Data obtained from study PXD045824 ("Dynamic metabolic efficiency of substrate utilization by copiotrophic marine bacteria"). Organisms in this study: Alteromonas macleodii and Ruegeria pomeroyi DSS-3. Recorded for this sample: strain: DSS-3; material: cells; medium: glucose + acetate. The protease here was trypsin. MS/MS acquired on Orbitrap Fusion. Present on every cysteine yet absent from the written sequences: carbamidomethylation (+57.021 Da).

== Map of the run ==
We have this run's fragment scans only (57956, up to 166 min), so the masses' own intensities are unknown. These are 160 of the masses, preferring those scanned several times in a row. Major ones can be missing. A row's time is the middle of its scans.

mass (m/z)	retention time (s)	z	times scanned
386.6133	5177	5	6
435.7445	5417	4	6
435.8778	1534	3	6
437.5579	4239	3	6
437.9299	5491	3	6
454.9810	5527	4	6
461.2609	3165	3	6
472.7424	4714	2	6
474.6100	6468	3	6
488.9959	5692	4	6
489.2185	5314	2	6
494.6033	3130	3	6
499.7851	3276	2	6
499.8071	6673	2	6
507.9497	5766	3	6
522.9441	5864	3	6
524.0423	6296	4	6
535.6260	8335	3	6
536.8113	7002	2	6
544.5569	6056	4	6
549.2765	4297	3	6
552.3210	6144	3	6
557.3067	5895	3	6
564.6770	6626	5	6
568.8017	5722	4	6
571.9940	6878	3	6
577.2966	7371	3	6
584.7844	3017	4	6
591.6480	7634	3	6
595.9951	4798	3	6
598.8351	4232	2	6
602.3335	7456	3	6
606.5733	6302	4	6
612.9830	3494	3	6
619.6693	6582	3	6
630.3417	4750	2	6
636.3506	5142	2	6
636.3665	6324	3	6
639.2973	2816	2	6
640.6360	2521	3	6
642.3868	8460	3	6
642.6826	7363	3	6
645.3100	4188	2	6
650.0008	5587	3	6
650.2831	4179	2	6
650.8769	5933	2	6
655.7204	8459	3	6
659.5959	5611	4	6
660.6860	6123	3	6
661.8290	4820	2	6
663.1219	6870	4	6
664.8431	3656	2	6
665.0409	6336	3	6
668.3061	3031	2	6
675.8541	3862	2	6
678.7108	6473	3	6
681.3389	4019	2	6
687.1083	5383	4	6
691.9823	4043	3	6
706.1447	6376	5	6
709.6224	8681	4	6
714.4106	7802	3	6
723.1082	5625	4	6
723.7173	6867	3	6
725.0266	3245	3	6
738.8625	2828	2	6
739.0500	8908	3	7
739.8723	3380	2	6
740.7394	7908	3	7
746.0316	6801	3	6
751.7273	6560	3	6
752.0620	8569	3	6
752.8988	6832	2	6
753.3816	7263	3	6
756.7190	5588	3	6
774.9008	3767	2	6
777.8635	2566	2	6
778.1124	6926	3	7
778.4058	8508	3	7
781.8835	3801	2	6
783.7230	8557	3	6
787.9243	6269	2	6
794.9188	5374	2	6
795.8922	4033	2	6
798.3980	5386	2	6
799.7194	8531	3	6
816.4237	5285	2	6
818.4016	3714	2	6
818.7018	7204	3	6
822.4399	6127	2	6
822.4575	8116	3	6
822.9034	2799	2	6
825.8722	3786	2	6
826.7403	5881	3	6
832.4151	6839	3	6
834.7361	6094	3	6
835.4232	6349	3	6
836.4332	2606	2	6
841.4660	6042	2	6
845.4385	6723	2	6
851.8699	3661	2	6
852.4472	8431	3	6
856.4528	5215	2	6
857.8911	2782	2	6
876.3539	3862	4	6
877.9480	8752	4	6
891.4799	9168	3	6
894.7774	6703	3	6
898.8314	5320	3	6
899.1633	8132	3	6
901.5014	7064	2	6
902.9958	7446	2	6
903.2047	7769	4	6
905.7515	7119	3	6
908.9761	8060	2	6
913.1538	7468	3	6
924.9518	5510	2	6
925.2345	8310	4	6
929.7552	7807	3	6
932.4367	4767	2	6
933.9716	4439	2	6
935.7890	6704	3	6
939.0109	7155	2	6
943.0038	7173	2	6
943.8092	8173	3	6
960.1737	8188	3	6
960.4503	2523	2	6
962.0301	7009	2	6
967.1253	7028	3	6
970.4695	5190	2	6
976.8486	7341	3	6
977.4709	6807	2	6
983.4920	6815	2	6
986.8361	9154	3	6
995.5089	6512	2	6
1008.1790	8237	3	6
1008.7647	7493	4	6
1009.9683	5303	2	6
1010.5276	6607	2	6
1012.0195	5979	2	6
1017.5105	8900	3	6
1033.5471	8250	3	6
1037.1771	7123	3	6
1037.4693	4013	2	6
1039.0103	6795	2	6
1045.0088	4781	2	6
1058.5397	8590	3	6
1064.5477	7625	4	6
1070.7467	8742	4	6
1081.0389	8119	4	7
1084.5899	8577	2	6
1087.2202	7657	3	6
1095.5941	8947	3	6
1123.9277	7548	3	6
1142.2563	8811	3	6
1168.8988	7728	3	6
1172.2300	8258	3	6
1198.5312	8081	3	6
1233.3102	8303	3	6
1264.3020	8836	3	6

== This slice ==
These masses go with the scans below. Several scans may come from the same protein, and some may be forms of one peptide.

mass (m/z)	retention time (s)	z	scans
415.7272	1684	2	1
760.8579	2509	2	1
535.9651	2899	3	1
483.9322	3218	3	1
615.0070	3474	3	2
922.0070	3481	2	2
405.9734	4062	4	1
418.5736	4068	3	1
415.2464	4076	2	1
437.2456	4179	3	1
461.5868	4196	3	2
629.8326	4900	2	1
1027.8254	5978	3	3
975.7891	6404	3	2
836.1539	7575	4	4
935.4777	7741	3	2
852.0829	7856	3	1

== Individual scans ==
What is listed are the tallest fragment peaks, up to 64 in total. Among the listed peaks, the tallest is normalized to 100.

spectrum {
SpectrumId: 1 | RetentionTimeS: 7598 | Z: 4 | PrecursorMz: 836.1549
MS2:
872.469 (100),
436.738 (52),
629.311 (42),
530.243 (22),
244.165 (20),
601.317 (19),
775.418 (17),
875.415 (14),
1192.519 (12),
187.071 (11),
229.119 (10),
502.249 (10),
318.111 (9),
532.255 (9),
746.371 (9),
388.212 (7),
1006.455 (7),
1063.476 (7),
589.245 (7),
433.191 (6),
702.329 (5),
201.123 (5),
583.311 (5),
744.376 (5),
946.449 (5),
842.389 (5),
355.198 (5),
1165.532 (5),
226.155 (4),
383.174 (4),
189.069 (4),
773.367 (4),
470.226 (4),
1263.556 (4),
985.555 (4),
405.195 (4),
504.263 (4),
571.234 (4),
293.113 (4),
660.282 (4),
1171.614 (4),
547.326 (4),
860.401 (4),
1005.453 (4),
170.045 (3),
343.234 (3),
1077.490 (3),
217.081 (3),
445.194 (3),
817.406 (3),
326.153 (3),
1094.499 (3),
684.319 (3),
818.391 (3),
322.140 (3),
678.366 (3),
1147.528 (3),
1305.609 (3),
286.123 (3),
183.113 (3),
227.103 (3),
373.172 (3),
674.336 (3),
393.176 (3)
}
Proposed peptides: no reliable match

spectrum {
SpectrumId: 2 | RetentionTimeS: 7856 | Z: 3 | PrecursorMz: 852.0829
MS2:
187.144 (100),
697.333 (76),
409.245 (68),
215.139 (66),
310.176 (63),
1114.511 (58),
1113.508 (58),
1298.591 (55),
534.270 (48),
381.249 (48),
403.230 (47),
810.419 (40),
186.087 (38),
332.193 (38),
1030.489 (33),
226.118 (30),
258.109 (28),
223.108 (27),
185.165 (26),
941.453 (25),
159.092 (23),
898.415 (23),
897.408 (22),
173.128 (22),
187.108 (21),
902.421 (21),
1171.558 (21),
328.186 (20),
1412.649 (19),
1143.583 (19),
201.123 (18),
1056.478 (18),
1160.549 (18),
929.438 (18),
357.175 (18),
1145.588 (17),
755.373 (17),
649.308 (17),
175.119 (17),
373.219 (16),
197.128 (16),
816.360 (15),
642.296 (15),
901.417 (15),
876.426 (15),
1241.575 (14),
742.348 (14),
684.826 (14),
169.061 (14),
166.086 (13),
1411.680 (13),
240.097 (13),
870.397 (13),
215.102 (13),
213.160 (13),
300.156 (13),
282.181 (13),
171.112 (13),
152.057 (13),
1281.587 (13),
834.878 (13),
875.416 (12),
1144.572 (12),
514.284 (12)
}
Proposed peptides:
1. TILGEMGAEQLLGQGDMLYMAGGAK (0.99)
Source protein: DNA translocase FtsK (SPO3416, Q5LMZ6)
Marked peaks: internal LG 171.11; internal GQ 186.09; a(2)+ 187.14; b(2)-H2O+ 197.13; y(2)-NH3+ 201.12; b(2)+ 215.14; internal EQ-H2O 240.10; internal EQ 258.11; internal LGE 300.16; y(4)+ 332.19; y(5)+ 403.23; b(5)+ 514.28; y(6)+ 534.27; y(7)+ 697.33; b(8)-H2O+ 755.37; y(8)+ 810.42; b(9)+ 902.42; y(9)+ 941.45; b(10)+ 1030.49; y(10)+ 1056.48; y(11)+ 1113.51; y(11)+ isotope 1114.51; b(11)+ 1143.58; y(12)+ 1241.58; y(13)+ 1298.59; y(14)+ 1411.68

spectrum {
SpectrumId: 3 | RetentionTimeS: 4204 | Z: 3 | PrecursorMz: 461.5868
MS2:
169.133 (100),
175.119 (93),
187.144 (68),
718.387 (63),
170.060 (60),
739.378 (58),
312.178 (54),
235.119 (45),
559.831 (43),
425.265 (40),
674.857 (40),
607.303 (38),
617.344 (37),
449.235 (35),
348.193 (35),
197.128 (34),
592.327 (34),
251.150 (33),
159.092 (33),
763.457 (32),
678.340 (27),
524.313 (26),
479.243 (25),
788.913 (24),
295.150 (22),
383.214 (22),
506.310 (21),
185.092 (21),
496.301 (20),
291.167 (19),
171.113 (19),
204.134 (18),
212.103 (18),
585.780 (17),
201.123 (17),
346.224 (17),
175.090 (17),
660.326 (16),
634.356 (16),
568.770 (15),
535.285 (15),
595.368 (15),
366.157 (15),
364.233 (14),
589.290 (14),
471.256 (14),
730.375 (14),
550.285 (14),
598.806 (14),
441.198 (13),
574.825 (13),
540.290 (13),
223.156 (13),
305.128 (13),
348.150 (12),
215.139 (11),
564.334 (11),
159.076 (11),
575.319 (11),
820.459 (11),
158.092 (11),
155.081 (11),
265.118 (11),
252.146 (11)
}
Proposed peptides:
1. MPHLLIAGTTGSGK (0.99)
Source protein: DNA translocase FtsK (SPO3416, Q5LMZ6)
Marked peaks: y(2)+ 204.13; y(3)+ 291.17; y(7)-H2O++ 295.15; b(3)-H2O+ 348.15; internal HLL 364.23; b(3)+ 366.16; y(5)+ 449.24; b(4)+ 479.24; y(6)+ 550.29; a(5)+ 564.33; y(7)-H2O+ 589.29; b(5)+ 592.33; y(7)+ 607.30; y(13)-H2O++ 617.34; y(8)-H2O+ 660.33; y(8)+ 678.34

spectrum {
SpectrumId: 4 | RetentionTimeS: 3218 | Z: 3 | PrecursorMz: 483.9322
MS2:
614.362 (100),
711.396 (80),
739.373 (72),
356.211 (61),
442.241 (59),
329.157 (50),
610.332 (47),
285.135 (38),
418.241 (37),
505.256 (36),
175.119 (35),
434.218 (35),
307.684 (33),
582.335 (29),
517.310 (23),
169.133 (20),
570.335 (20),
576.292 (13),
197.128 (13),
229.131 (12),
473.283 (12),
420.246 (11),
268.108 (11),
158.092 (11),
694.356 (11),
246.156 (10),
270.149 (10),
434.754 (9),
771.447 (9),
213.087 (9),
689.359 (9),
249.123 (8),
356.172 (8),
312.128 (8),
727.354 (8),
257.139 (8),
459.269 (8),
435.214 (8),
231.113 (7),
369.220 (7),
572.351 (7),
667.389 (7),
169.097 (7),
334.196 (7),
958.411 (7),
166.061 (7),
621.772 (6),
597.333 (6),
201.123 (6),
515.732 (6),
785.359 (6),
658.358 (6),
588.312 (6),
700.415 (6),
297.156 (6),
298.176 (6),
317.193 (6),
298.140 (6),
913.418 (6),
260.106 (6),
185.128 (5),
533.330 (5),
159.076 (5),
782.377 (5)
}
Proposed peptides:
1. RGDLPAEPPVTAAR (0.99)
Source protein: DNA translocase FtsK (SPO3416, Q5LMZ6)
Marked peaks: y(1)-NH3+ 158.09; internal PA 169.10; internal PV-CO 169.13; y(1)+ 175.12; internal PV 197.13; internal VT 201.12; y(2)-NH3+ 229.13; y(2)+ 246.16; b(5)++ 270.15; b(6)-NH3++ 297.16; internal PAE 298.14; internal PVT 298.18; y(6)++ 307.68; b(3)-NH3+ 312.13; y(3)+ 317.19; b(3)+ 329.16; y(7)++ 356.21; y(4)+ 418.24; b(4)+ 442.24; y(5)+ 517.31; a(6)+ 582.34; y(6)-NH3+ 597.33; b(6)+ 610.33; y(6)+ 614.36; b(7)+ 739.37
Further peaks fit a co-eluting peptide: MQRPVDADISSVK, 3+, precursor 482.59. Ions: b(2)+ 260.11; y(4)+ 420.25; y(5)+ 533.33; b(6)+ 727.35; b(8)+ 913.42

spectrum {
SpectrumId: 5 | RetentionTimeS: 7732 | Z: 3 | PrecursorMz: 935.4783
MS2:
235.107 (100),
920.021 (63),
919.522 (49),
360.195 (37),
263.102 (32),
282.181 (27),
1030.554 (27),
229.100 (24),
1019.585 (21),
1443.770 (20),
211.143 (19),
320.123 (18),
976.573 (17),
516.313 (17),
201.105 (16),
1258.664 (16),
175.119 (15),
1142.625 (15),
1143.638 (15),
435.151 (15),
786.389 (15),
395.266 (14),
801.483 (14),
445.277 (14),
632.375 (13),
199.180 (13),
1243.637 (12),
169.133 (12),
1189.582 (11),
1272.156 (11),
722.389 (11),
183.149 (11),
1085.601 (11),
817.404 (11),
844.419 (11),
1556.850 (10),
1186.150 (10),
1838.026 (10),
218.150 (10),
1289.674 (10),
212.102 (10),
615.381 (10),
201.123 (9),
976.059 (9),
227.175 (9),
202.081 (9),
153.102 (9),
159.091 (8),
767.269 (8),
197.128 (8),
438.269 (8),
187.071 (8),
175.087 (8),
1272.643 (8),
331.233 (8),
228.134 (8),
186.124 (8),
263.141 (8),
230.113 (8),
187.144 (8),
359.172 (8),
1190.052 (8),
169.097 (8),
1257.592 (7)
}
Proposed peptides:
1. DFGDSNMSLPLALGKDIGGDSVVANLAK (0.99)
Source protein: DNA translocase FtsK (SPO3416, Q5LMZ6)
Marked peaks: internal LP-CO 183.15; internal GK 186.12; y(2)-NH3+ 201.12; internal SN 202.08; internal LP 211.14; y(2)+ 218.15; internal NL 228.13; a(2)+ 235.11; b(2)+ 263.10; internal PLA 282.18; b(3)+ 320.12; y(3)+ 331.23; internal LPLA 395.27; b(4)+ 435.15; y(4)+ 445.28; y(5)+ 516.31; y(6)+ 615.38; y(15)++ 722.39; b(7)+ 767.27; y(8)+ 801.48; y(19)++ 919.52; y(19)++ isotope 920.02; y(20)++ 976.06; y(21)++ 1019.59; y(11)+ 1030.55; y(12)+ 1143.64; y(13)+ 1258.66; y(15)+ 1443.77; y(16)+ 1556.85; y(19)+ 1838.03

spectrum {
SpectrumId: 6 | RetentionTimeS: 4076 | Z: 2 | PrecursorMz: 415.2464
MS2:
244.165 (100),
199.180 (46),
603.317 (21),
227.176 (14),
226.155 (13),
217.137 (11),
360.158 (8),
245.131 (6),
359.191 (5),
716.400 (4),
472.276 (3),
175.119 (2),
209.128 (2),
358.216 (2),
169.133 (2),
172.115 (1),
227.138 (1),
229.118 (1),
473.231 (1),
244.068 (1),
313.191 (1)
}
Proposed peptides:
1. LIMIDPK (0.98)
Source protein: DNA translocase FtsK (SPO3416, Q5LMZ6)
Marked peaks: a(2)+ 199.18; internal IM-CO 217.14; y(2)-H2O+ 226.16; y(2)-NH3+ 227.14; b(2)+ 227.18; internal ID 229.12; y(2)+ 244.17; internal IM 245.13; b(3)+ 358.22; y(3)+ 359.19; internal MID 360.16; y(4)+ 472.28; y(5)+ 603.32; y(6)+ 716.40

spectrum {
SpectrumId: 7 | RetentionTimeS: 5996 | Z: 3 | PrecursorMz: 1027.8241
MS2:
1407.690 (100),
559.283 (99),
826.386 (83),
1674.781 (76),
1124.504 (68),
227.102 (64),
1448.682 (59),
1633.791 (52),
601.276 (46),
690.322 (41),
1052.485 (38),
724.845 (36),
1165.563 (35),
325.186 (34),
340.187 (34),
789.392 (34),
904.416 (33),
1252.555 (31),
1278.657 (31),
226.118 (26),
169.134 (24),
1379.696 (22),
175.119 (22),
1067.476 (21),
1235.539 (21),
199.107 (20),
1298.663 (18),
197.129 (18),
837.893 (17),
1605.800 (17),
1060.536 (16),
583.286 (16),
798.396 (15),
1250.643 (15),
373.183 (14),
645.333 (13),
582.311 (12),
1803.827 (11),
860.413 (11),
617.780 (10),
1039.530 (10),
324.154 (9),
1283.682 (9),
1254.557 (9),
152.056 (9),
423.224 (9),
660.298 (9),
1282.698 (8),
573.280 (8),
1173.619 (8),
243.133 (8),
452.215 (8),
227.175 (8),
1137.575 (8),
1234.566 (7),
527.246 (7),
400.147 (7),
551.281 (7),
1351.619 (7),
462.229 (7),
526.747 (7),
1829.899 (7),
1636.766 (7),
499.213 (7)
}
Proposed peptides:
1. RSEPMPQPELIEPEPVQGYDVMPGTER (0.99)
Source protein: DNA translocase FtsK (SPO3416, Q5LMZ6)
Marked peaks: internal PV-CO 169.13; y(1)+ 175.12; internal PV 197.13; internal EP-CO 199.11; internal PQ 226.12; internal EP 227.10; internal LI 227.18; internal EL 243.13; internal PEP 324.15; internal PVQ 325.19; internal PEL 340.19; b(3)+ 373.18; internal PEPV 423.22; internal PQPE 452.22; y(4)+ 462.23; b(9)++ 526.75; b(9)++ isotope 527.25; internal PEPVQ 551.28; y(5)+ 559.28; a(5)+ 573.28; internal PELIE 582.31; b(10)++ 583.29; b(5)+ 601.28; y(11)-H2O++ 617.78; internal PVQGYD 660.30; y(6)+ 690.32; y(13)++ 724.85; y(7)+ 789.39; a(7)+ 798.40; b(7)+ 826.39; y(15)++ 837.89; y(8)+ 904.42; b(9)+ 1052.49; y(9)+ 1067.48; y(10)+ 1124.50; a(10)+ 1137.58; b(10)+ 1165.56; y(11)-NH3+ 1235.54; y(11)+ 1252.56; b(11)+ 1278.66; y(12)+ 1351.62; a(12)+ 1379.70; b(12)+ 1407.69; y(13)+ 1448.68; a(14)+ 1605.80; b(14)+ 1633.79; y(15)+ 1674.78; y(16)+ 1803.83; b(16)+ 1829.90

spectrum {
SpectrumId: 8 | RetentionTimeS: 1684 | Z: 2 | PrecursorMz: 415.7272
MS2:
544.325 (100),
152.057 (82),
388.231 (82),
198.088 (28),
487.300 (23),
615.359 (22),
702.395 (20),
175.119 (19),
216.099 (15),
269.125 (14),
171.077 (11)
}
Proposed peptides:
1. GASAGVAAAR (0.99)
Source protein: DNA translocase FtsK (SPO3416, Q5LMZ6)
Marked peaks: y(1)+ 175.12; b(3)-H2O+ 198.09; b(3)+ 216.10; b(4)-H2O+ 269.13; y(4)+ 388.23; y(5)+ 487.30; y(6)+ 544.33; y(7)+ 615.36; y(8)+ 702.40

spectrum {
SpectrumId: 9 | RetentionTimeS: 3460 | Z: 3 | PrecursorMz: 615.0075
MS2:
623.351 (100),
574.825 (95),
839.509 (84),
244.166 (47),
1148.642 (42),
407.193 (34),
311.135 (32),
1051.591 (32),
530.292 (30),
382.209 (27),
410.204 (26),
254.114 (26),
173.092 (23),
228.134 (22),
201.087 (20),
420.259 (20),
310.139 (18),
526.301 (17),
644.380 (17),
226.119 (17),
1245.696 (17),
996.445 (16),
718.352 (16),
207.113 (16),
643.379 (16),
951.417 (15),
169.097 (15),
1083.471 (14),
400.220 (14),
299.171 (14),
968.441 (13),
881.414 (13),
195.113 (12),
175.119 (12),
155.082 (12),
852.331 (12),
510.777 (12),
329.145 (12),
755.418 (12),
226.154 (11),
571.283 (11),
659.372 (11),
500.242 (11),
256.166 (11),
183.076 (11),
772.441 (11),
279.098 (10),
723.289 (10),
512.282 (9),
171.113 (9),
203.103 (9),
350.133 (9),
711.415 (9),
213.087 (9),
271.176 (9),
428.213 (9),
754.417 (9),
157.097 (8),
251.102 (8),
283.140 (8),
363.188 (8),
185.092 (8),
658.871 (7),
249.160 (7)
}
Proposed peptides:
1. EAAGVVAPPPDPQRPLTK (0.90)
Source protein: DNA translocase FtsK (SPO3416, Q5LMZ6)
Marked peaks: internal GV 157.10; internal AP 169.10; internal VA 171.11; a(2)+ 173.09; b(2)-H2O+ 183.08; internal PD-CO 185.09; internal PP 195.11; b(2)+ 201.09; internal PD 213.09; internal PQ 226.12; internal AGV 228.13; b(3)-H2O+ 254.11; internal GVV 256.17; internal AAGV 299.17; internal PPD 310.14; b(4)-H2O+ 311.14; b(4)+ 329.15; a(5)+ 400.22; internal PPPD 407.19; b(5)-H2O+ 410.20; y(7)++ 420.26; b(5)+ 428.21; y(9)++ 526.30; y(10)++ 574.83; y(11)++ 623.35; y(12)++ 658.87; y(12)++ isotope 659.37; y(7)+ 839.51; y(9)+ 1051.59; y(10)+ 1148.64; y(11)+ 1245.70
Further peaks fit a co-eluting peptide: FSDYFAHSEK, 2+, precursor 615.77. Ions: b(3)+ 350.13; y(3)+ 363.19; y(5)+ 571.28; y(6)+ 718.35; y(7)+ 881.41; y(8)+ 996.45; y(9)+ 1083.47

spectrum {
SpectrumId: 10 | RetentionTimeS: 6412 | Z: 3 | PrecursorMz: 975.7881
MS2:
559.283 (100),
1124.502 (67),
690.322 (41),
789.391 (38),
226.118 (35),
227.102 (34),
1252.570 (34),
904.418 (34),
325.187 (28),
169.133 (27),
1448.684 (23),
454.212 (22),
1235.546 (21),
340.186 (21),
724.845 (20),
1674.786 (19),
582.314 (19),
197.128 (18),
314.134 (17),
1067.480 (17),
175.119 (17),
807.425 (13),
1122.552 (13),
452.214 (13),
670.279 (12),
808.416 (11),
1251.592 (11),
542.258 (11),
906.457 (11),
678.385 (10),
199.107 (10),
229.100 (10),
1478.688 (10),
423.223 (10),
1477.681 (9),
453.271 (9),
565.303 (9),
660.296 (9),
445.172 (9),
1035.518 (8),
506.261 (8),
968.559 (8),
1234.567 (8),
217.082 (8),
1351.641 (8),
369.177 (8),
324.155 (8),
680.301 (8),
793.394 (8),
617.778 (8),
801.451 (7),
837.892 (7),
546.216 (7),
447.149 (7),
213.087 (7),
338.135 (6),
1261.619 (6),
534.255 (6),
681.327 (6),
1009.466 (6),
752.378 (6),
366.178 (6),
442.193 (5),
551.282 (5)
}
Compared with scan 7, this peptide measures about 156.11 Da lighter. Shared peaks include scan 7's y(9)+, y(10)+, y(11)+, y(12)+, y(13)+, y(13)++, y(15)+ and y(15)++. Shifted by that mass: scan 7's b(3)+ to 217.08 (b(2)+ here), b(5)+ to 445.17 (b(4)+ here), b(7)+ to 670.28 (b(6)+ here), b(10)+ to 1009.47 (b(9)+ here), b(11)+ to 1122.55 (b(10)+ here).
Proposed peptides:
1. SEPMPQPELIEPEPVQGYDVMPGTER (0.99)
Source protein: DNA translocase FtsK (SPO3416, Q5LMZ6)
Marked peaks: internal PV-CO 169.13; y(1)+ 175.12; internal PV 197.13; internal EP-CO 199.11; b(2)+ 217.08; internal PQ 226.12; internal EP 227.10; internal PM 229.10; b(3)+ 314.13; internal PEP 324.16; internal PVQ 325.19; internal PEL 340.19; internal PEPV 423.22; b(4)+ 445.17; internal PQPE 452.21; internal PELI 453.27; internal PMPQ 454.21; y(5)-NH3+ 542.26; internal PEPVQ 551.28; y(5)+ 559.28; internal PELIE 582.31; y(11)-H2O++ 617.78; internal PVQGYD 660.30; b(6)+ 670.28; internal PQPELI 678.39; y(6)+ 690.32; y(13)++ 724.85; y(7)+ 789.39; y(15)++ 837.89; y(8)+ 904.42; b(9)+ 1009.47; y(9)+ 1067.48; b(10)+ 1122.55; y(10)+ 1124.50; b(11)-NH3+ 1234.57; y(11)-NH3+ 1235.55; b(11)+ 1251.59; y(11)+ 1252.57; y(12)+ 1351.64; y(13)+ 1448.68; b(13)+ 1477.68; b(13)+ isotope 1478.69; y(15)+ 1674.79

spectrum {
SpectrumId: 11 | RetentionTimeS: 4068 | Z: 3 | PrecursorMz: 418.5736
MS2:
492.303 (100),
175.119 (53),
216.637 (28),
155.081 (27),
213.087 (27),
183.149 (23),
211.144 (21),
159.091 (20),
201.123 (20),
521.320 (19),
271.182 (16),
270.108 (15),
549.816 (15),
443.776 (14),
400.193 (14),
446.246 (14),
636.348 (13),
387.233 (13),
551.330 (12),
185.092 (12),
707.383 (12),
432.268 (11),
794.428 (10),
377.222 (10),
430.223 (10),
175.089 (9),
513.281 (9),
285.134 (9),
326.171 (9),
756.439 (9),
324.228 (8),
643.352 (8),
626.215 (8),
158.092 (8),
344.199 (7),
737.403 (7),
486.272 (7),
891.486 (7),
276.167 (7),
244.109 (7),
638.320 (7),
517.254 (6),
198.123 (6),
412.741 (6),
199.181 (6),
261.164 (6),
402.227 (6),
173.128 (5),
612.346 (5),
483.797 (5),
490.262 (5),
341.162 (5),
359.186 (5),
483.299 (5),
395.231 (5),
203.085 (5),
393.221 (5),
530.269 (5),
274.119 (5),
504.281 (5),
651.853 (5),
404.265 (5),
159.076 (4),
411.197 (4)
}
Proposed peptides:
1. GPDPLLLDTRR selected as M+1 (0.99)
Source protein: DNA translocase FtsK (SPO3416, Q5LMZ6)
Marked peaks: b(2)+ 155.08; y(1)-NH3+ 158.09; y(1)+ 175.12; internal PL-CO 183.15; internal PD-CO 185.09; internal PL 211.14; internal PD 213.09; y(3)++ 216.64; b(3)+ 270.11; internal PLL 324.23; internal DPL 326.17; y(6)++ 387.23; y(3)+ 432.27; y(7)++ 443.78; y(8)-H2O++ 483.30; y(8)-H2O++ isotope 483.80; y(8)++ 492.30; y(4)-NH3+ 530.27; y(9)++ 549.82; y(5)-NH3+ 643.35; y(6)-NH3+ 756.44

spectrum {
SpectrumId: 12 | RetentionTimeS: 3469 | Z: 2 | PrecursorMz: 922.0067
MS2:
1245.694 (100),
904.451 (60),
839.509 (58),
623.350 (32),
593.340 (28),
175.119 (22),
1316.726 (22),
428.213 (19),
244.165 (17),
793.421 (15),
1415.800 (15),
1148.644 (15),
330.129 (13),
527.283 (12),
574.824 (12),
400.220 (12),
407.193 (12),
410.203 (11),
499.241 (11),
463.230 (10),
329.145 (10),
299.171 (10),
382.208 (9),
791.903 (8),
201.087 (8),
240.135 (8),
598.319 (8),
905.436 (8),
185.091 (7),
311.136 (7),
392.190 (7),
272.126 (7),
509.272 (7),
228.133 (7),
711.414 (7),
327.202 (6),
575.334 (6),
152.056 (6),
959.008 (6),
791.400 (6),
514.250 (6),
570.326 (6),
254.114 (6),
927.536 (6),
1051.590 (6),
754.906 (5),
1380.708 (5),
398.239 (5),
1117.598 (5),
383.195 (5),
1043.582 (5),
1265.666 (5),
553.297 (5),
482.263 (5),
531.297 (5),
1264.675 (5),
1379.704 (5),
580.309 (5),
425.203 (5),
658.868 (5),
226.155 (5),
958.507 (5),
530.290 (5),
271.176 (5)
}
The same neutral mass as scan 9, in a different charge state and at about the same time. Shared peaks include scan 9's b(5)+, y(7)+, y(9)+, y(10)+, y(10)++, y(11)+, y(11)++ and y(12)++.
Proposed peptides:
1. EAAGVVAPPPDPQRPLTK (0.99)
Source protein: DNA translocase FtsK (SPO3416, Q5LMZ6)
Marked peaks: b(2)+ 201.09; internal AGV 228.13; b(3)-H2O+ 254.11; b(3)+ 272.13; internal AAGV 299.17; b(4)-H2O+ 311.14; internal AGVV 327.20; b(4)+ 329.15; a(5)+ 400.22; internal PPPD 407.19; b(5)-H2O+ 410.20; b(5)+ 428.21; b(6)-H2O+ 509.27; b(6)+ 527.28; a(7)+ 570.33; y(10)++ 574.82; b(7)-H2O+ 580.31; b(7)+ 598.32; y(11)++ 623.35; y(12)++ 658.87; y(7)+ 839.51; y(9)+ 1051.59; y(10)+ 1148.64; y(11)+ 1245.69; y(12)+ 1316.73; y(13)+ 1415.80

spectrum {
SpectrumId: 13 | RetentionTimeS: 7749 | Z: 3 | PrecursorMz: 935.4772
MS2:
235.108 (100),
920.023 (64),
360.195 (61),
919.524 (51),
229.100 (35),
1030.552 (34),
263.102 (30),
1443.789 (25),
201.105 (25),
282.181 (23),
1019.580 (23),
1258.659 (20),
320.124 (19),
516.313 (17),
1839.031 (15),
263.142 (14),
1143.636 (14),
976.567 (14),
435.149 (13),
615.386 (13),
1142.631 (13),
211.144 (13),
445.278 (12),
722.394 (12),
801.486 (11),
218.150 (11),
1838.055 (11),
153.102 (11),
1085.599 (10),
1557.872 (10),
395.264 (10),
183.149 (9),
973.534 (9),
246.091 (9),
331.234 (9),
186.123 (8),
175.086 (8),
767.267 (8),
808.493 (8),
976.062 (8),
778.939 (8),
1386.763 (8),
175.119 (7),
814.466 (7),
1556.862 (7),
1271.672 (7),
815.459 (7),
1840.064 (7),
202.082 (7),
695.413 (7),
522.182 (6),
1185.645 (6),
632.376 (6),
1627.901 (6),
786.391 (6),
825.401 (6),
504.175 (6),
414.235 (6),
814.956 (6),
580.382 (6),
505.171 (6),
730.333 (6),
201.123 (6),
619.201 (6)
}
Same precursor as scan 5 and at about the same time. The peaks in common include that scan's y(13)+, y(15)+, y(15)++, y(16)+, y(19)+, y(19)++, y(20)++ and y(21)++.
Proposed peptides:
1. DFGDSNMSLPLALGKDIGGDSVVANLAK (0.99)
Source protein: DNA translocase FtsK (SPO3416, Q5LMZ6)
Marked peaks: internal LP-CO 183.15; internal GK 186.12; y(2)-NH3+ 201.12; internal SN 202.08; internal LP 211.14; y(2)+ 218.15; a(2)+ 235.11; internal NM 246.09; b(2)+ 263.10; internal PLA 282.18; b(3)+ 320.12; y(3)+ 331.23; internal LPLA 395.26; internal LGKD 414.24; b(4)+ 435.15; y(4)+ 445.28; b(5)-H2O+ 504.18; y(5)+ 516.31; b(5)+ 522.18; internal PLALGK 580.38; y(6)+ 615.39; b(6)-NH3+ 619.20; y(15)++ 722.39; b(7)+ 767.27; y(16)++ 778.94; y(8)+ 801.49; y(17)++ 814.47; y(19)++ 919.52; y(19)++ isotope 920.02; y(10)+ 973.53; y(20)++ 976.06; y(20)++ isotope 976.57; y(21)++ 1019.58; y(11)+ 1030.55; y(12)+ 1143.64; y(24)++ 1185.65; y(13)+ 1258.66; y(26)++ 1271.67; y(14)+ 1386.76; y(15)+ 1443.79; y(16)+ 1556.86; y(16)+ isotope 1557.87; y(17)+ 1627.90; y(19)+ 1838.06

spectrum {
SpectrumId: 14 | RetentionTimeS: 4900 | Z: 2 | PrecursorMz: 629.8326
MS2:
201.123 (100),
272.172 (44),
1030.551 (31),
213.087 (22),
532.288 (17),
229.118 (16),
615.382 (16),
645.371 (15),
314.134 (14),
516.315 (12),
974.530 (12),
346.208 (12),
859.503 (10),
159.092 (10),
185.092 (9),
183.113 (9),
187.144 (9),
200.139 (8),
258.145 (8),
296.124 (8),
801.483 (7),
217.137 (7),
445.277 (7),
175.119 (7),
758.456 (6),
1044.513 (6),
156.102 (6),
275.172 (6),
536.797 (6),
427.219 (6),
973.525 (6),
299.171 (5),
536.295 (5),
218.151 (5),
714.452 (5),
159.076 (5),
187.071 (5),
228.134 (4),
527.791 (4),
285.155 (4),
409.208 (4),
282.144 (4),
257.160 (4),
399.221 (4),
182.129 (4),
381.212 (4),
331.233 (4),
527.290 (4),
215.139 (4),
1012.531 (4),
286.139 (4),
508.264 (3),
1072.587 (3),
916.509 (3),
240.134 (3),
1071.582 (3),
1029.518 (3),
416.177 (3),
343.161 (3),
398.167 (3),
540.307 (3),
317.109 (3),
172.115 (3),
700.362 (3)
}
Against scan 13, this peptide measures about 1545.76 Da lighter. The peaks in common include that scan's y(2)+, y(3)+, y(4)+, y(5)+, y(6)+, y(8)+, y(10)+ and y(11)+.
Proposed peptides:
1. DIGGDSVVANLAK (0.99)
Source protein: DNA translocase FtsK (SPO3416, Q5LMZ6)
Marked peaks: y(2)-H2O+ 200.14; a(2)+ 201.12; y(2)+ 218.15; internal IGG 228.13; b(2)+ 229.12; a(3)+ 258.15; internal VAN 285.16; b(3)+ 286.14; internal ANL 299.17; internal GGDS 317.11; y(3)+ 331.23; b(4)+ 343.16; y(4)+ 445.28; y(5)+ 516.32; y(6)+ 615.38; y(7)+ 714.45; y(8)+ 801.48; y(9)+ 916.51; y(10)+ 973.53; y(11)+ 1030.55
Further peaks fit a co-eluting peptide: ADPDTIIWAQK, 2+, precursor 629.33. Ions: b(2)+ 187.07; y(2)+ 275.17; y(3)+ 346.21; y(4)+ 532.29; y(5)+ 645.37; y(6)+ 758.46; y(7)+ 859.50; y(8)+ 974.53; y(9)+ 1071.58

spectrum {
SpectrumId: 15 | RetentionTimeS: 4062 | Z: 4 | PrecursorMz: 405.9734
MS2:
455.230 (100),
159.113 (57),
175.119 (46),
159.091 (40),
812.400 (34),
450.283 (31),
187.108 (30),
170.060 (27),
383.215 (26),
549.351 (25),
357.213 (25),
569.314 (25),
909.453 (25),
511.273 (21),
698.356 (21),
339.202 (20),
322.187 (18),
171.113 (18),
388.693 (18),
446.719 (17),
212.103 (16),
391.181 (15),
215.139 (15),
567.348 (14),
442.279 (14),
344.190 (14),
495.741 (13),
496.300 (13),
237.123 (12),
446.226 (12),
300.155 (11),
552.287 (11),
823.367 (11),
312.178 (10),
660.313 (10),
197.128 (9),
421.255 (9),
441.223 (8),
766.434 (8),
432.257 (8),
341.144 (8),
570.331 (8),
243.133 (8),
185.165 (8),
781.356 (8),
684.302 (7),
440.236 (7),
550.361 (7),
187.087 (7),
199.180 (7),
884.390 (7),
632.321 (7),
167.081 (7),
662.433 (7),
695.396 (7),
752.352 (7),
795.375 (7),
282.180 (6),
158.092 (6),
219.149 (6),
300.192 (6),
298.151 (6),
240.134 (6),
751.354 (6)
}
Proposed peptides:
1. SVIGIELPNEHREK (0.99)
Source protein: DNA translocase FtsK (SPO3416, Q5LMZ6)
Marked peaks: a(2)+ 159.11; b(2)+ 187.11; b(3)-H2O+ 282.18; internal GIE 300.16; b(3)+ 300.19; b(4)-H2O+ 339.20; internal PNE 341.14; b(4)+ 357.21; y(3)+ 432.26; y(7)-H2O++ 446.23; y(7)-NH3++ 446.72; y(7)++ 455.23; y(4)-NH3+ 552.29; y(4)+ 569.31; y(5)+ 698.36; y(6)-NH3+ 795.38; y(6)+ 812.40; y(7)+ 909.45

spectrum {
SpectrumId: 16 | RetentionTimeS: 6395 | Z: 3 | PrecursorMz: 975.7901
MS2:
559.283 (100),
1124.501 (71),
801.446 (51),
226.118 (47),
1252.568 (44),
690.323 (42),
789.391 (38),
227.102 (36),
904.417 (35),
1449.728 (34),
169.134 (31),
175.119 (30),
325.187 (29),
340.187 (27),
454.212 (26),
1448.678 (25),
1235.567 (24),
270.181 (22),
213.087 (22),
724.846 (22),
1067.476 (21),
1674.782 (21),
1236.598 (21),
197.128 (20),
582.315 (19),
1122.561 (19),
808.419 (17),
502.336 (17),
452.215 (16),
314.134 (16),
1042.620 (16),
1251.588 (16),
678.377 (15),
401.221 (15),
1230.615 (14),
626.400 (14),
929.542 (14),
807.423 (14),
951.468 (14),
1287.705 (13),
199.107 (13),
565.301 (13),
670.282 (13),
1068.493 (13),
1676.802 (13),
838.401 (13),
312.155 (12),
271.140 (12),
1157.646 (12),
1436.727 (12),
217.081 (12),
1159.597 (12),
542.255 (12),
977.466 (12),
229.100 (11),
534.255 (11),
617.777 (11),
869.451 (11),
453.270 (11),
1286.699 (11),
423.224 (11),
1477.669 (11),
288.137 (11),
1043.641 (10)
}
Same precursor as scan 10 and at about the same time. Shared peaks include scan 10's y(7)+, y(8)+, y(9)+, y(10)+, y(11)+, y(13)+, y(13)++ and y(15)+.
Proposed peptides:
1. SEPMPQPELIEPEPVQGYDVMPGTER (0.99)
Source protein: DNA translocase FtsK (SPO3416, Q5LMZ6)
Marked peaks: internal PV-CO 169.13; y(1)+ 175.12; internal PV 197.13; internal EP-CO 199.11; b(2)+ 217.08; internal PQ 226.12; internal EP 227.10; internal PM 229.10; y(5)-H2O++ 271.14; b(3)+ 314.13; internal PVQ 325.19; internal PEL 340.19; internal PEPV 423.22; internal PQPE 452.22; internal PELI 453.27; internal PMPQ 454.21; y(5)-NH3+ 542.26; y(5)+ 559.28; internal PELIE 582.32; y(11)-H2O++ 617.78; b(6)+ 670.28; internal PQPELI 678.38; y(6)+ 690.32; y(13)++ 724.85; y(7)+ 789.39; y(8)+ 904.42; y(9)+ 1067.48; y(10)+ 1124.50; b(11)+ 1251.59; y(11)+ 1252.57; y(13)+ 1448.68; y(15)+ 1674.78

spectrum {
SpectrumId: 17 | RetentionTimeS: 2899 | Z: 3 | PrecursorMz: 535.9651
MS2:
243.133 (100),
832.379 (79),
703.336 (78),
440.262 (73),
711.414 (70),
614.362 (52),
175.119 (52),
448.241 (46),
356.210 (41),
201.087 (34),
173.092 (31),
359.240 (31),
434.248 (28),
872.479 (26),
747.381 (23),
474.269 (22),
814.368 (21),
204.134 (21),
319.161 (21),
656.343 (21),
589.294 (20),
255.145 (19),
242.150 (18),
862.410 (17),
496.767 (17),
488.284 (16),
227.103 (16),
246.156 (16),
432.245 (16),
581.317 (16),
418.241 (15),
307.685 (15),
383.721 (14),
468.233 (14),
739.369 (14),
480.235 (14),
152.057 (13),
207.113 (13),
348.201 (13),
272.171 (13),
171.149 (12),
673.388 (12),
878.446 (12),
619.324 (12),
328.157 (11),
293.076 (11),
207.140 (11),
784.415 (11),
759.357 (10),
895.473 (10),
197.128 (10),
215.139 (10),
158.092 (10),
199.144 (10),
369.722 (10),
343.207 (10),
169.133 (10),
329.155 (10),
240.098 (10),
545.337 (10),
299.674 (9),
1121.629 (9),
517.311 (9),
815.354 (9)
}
Relative to scan 4, this peptide measures about 156.10 Da heavier. Recurring here: that scan's y(1)+, y(2)+, y(4)+, y(5)+, y(6)+, y(6)++ and y(7)++. Moved by the same mass, divided by the ion's charge: that scan's b(5)++ to 348.20 (b(6)++ here), b(7)+ to 895.47 (b(8)+ here).
Proposed peptides:
1. RRGDLPAEPPVTAAR (0.99)
Source protein: DNA translocase FtsK (SPO3416, Q5LMZ6)
Marked peaks: y(1)-NH3+ 158.09; y(1)+ 175.12; b(4)++ 243.13; y(2)+ 246.16; b(5)++ 299.67; y(6)++ 307.69; internal RGD 329.16; b(6)++ 348.20; y(7)++ 356.21; b(7)++ 383.72; y(4)+ 418.24; b(8)++ 448.24; b(4)-NH3+ 468.23; b(9)++ 496.77; y(5)+ 517.31; b(5)-NH3+ 581.32; y(6)+ 614.36; y(7)+ 711.41; b(8)-NH3+ 878.45; b(8)+ 895.47; y(11)+ 1121.63

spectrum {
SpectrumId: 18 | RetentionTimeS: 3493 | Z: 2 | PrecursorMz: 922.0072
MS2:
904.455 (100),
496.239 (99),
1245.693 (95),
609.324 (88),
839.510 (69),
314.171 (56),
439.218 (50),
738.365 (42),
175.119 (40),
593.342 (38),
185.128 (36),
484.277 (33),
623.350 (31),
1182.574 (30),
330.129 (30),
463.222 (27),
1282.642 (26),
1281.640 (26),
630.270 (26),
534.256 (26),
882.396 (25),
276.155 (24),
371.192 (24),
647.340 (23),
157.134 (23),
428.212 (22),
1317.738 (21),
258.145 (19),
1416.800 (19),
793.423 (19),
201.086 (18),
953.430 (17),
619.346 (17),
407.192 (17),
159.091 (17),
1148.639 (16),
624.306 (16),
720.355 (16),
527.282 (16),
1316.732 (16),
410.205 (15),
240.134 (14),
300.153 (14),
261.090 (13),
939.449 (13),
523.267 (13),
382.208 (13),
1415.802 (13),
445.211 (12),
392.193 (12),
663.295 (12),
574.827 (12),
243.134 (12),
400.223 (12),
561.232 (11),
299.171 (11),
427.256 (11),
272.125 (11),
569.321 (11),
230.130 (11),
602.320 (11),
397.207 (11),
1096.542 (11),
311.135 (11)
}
The same neutral mass as scan 9, at another charge. The peaks in common include that scan's b(2)+, b(5)+, y(7)+, y(10)+, y(10)++, y(11)+ and y(11)++.
Proposed peptides:
1. EAAGVVAPPPDPQRPLTK (0.90)
Source protein: DNA translocase FtsK (SPO3416, Q5LMZ6)
Marked peaks: b(2)+ 201.09; b(3)+ 272.13; internal AAGV 299.17; b(4)-H2O+ 311.14; internal PPPD 407.19; b(5)-H2O+ 410.21; b(5)+ 428.21; b(6)+ 527.28; y(10)++ 574.83; y(11)++ 623.35; y(7)+ 839.51; y(10)+ 1148.64; y(11)+ 1245.69; y(12)+ 1316.73; y(12)+ isotope 1317.74; y(13)+ 1415.80; y(13)+ isotope 1416.80

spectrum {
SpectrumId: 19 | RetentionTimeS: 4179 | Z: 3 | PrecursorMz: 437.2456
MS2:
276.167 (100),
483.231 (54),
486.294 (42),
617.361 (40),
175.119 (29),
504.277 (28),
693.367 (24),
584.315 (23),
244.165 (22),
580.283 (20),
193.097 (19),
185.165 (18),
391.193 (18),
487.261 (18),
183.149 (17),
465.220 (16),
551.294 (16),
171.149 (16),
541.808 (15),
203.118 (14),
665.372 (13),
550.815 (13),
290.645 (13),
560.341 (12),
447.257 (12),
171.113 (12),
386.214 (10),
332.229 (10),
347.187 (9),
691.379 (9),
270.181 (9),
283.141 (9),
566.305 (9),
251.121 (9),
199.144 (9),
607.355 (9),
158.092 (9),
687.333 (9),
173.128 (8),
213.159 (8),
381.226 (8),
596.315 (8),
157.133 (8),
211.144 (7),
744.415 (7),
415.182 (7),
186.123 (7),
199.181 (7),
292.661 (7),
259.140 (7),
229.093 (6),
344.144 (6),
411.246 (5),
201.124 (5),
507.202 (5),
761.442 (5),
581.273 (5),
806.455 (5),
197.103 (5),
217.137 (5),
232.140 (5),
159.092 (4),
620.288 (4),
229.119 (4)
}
Proposed peptides:
1. GRGPDPLLLDTR (0.99)
Source protein: DNA translocase FtsK (SPO3416, Q5LMZ6)
Marked peaks: y(1)-NH3+ 158.09; y(1)+ 175.12; internal PL-CO 183.15; b(2)-NH3+ 197.10; internal LD-CO 201.12; internal PL 211.14; internal LD 229.12; y(2)-NH3+ 259.14; y(2)+ 276.17; b(6)++ 290.65; b(7)++ 347.19; y(3)+ 391.19; b(5)-H2O+ 465.22; b(5)+ 483.23; y(4)+ 504.28; b(6)+ 580.28; y(5)+ 617.36; a(7)+ 665.37; b(7)+ 693.37; b(8)+ 806.46
Further peaks fit a co-eluting peptide: FMNNLMIDGKK, 3+, precursor 437.56. Ions: y(3)+ 332.23; y(4)+ 447.26; b(4)+ 507.20; y(5)+ 560.34; b(5)+ 620.29; y(6)+ 691.38

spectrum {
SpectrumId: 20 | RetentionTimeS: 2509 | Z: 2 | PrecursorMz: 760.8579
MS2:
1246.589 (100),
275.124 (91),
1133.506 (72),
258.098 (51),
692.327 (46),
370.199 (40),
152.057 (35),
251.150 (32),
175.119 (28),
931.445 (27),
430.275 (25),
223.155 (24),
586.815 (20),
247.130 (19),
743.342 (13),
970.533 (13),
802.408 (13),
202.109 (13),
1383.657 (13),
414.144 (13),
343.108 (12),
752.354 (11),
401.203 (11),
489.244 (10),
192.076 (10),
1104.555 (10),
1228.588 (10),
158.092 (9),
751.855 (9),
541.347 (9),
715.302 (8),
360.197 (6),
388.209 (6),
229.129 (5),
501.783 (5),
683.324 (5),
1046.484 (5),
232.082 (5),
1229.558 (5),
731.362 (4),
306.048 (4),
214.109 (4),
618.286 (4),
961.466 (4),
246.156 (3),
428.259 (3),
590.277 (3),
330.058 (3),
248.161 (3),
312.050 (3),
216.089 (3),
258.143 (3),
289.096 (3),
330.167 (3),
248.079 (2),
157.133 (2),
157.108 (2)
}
Proposed peptides:
1. HHLSDEALEENAR (0.99)
Source protein: DNA translocase FtsK (SPO3416, Q5LMZ6)
Marked peaks: y(1)-H2O+ 157.11; y(1)-NH3+ 158.09; y(1)+ 175.12; internal HL-CO 223.16; y(2)-NH3+ 229.13; y(2)+ 246.16; a(2)+ 247.13; internal HL 251.15; b(2)+ 275.12; y(3)+ 360.20; b(3)-H2O+ 370.20; b(3)+ 388.21; y(4)+ 489.24; b(5)+ 590.28; y(5)+ 618.29; y(12)-H2O++ 683.32; y(12)++ 692.33; y(6)+ 731.36; precursor-H2O++ 751.86; precursor-NH3++ 752.35; y(7)+ 802.41; y(8)+ 931.45; y(9)+ 1046.48; y(10)+ 1133.51; y(11)-H2O+ 1228.59; y(11)-NH3+ 1229.56; y(11)+ 1246.59; y(12)+ 1383.66

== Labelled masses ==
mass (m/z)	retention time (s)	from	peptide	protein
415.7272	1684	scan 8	GASAGVAAAR	DNA translocase FtsK (Q5LMZ6)
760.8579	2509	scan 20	HHLSDEALEENAR	DNA translocase FtsK (Q5LMZ6)
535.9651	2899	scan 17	RRGDLPAEPPVTAAR	DNA translocase FtsK (Q5LMZ6)
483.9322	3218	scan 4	RGDLPAEPPVTAAR	DNA translocase FtsK (Q5LMZ6)
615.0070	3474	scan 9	EAAGVVAPPPDPQRPLTK	DNA translocase FtsK (Q5LMZ6)
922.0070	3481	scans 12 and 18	EAAGVVAPPPDPQRPLTK	DNA translocase FtsK (Q5LMZ6)
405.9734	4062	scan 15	SVIGIELPNEHREK	DNA translocase FtsK (Q5LMZ6)
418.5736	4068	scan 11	GPDPLLLDTRR selected as M+1	DNA translocase FtsK (Q5LMZ6)
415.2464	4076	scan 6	LIMIDPK	DNA translocase FtsK (Q5LMZ6)
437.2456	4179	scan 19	GRGPDPLLLDTR	DNA translocase FtsK (Q5LMZ6)
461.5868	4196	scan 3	MPHLLIAGTTGSGK	DNA translocase FtsK (Q5LMZ6)
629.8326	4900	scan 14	DIGGDSVVANLAK	DNA translocase FtsK (Q5LMZ6)
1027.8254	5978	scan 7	RSEPMPQPELIEPEPVQGYDVMPGTER	DNA translocase FtsK (Q5LMZ6)
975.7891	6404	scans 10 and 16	SEPMPQPELIEPEPVQGYDVMPGTER	DNA translocase FtsK (Q5LMZ6)
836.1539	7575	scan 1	no label	-
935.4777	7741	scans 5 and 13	DFGDSNMSLPLALGKDIGGDSVVANLAK	DNA translocase FtsK (Q5LMZ6)
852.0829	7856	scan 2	TILGEMGAEQLLGQGDMLYMAGGAK	DNA translocase FtsK (Q5LMZ6)

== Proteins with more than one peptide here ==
- Scans 2, 3, 4, 5, 6, 7, 8, 9, 10, 11, 12, 13, 14, 15, 16, 17, 18, 19 and 20: 15 peptides of DNA translocase FtsK (SPO3416, Q5LMZ6). These scans cover residues 218-227, 286-312, 326-343, 346-372, 512-524, 589-602, 613-654, 676-682 and 851-875 of its 998 residues.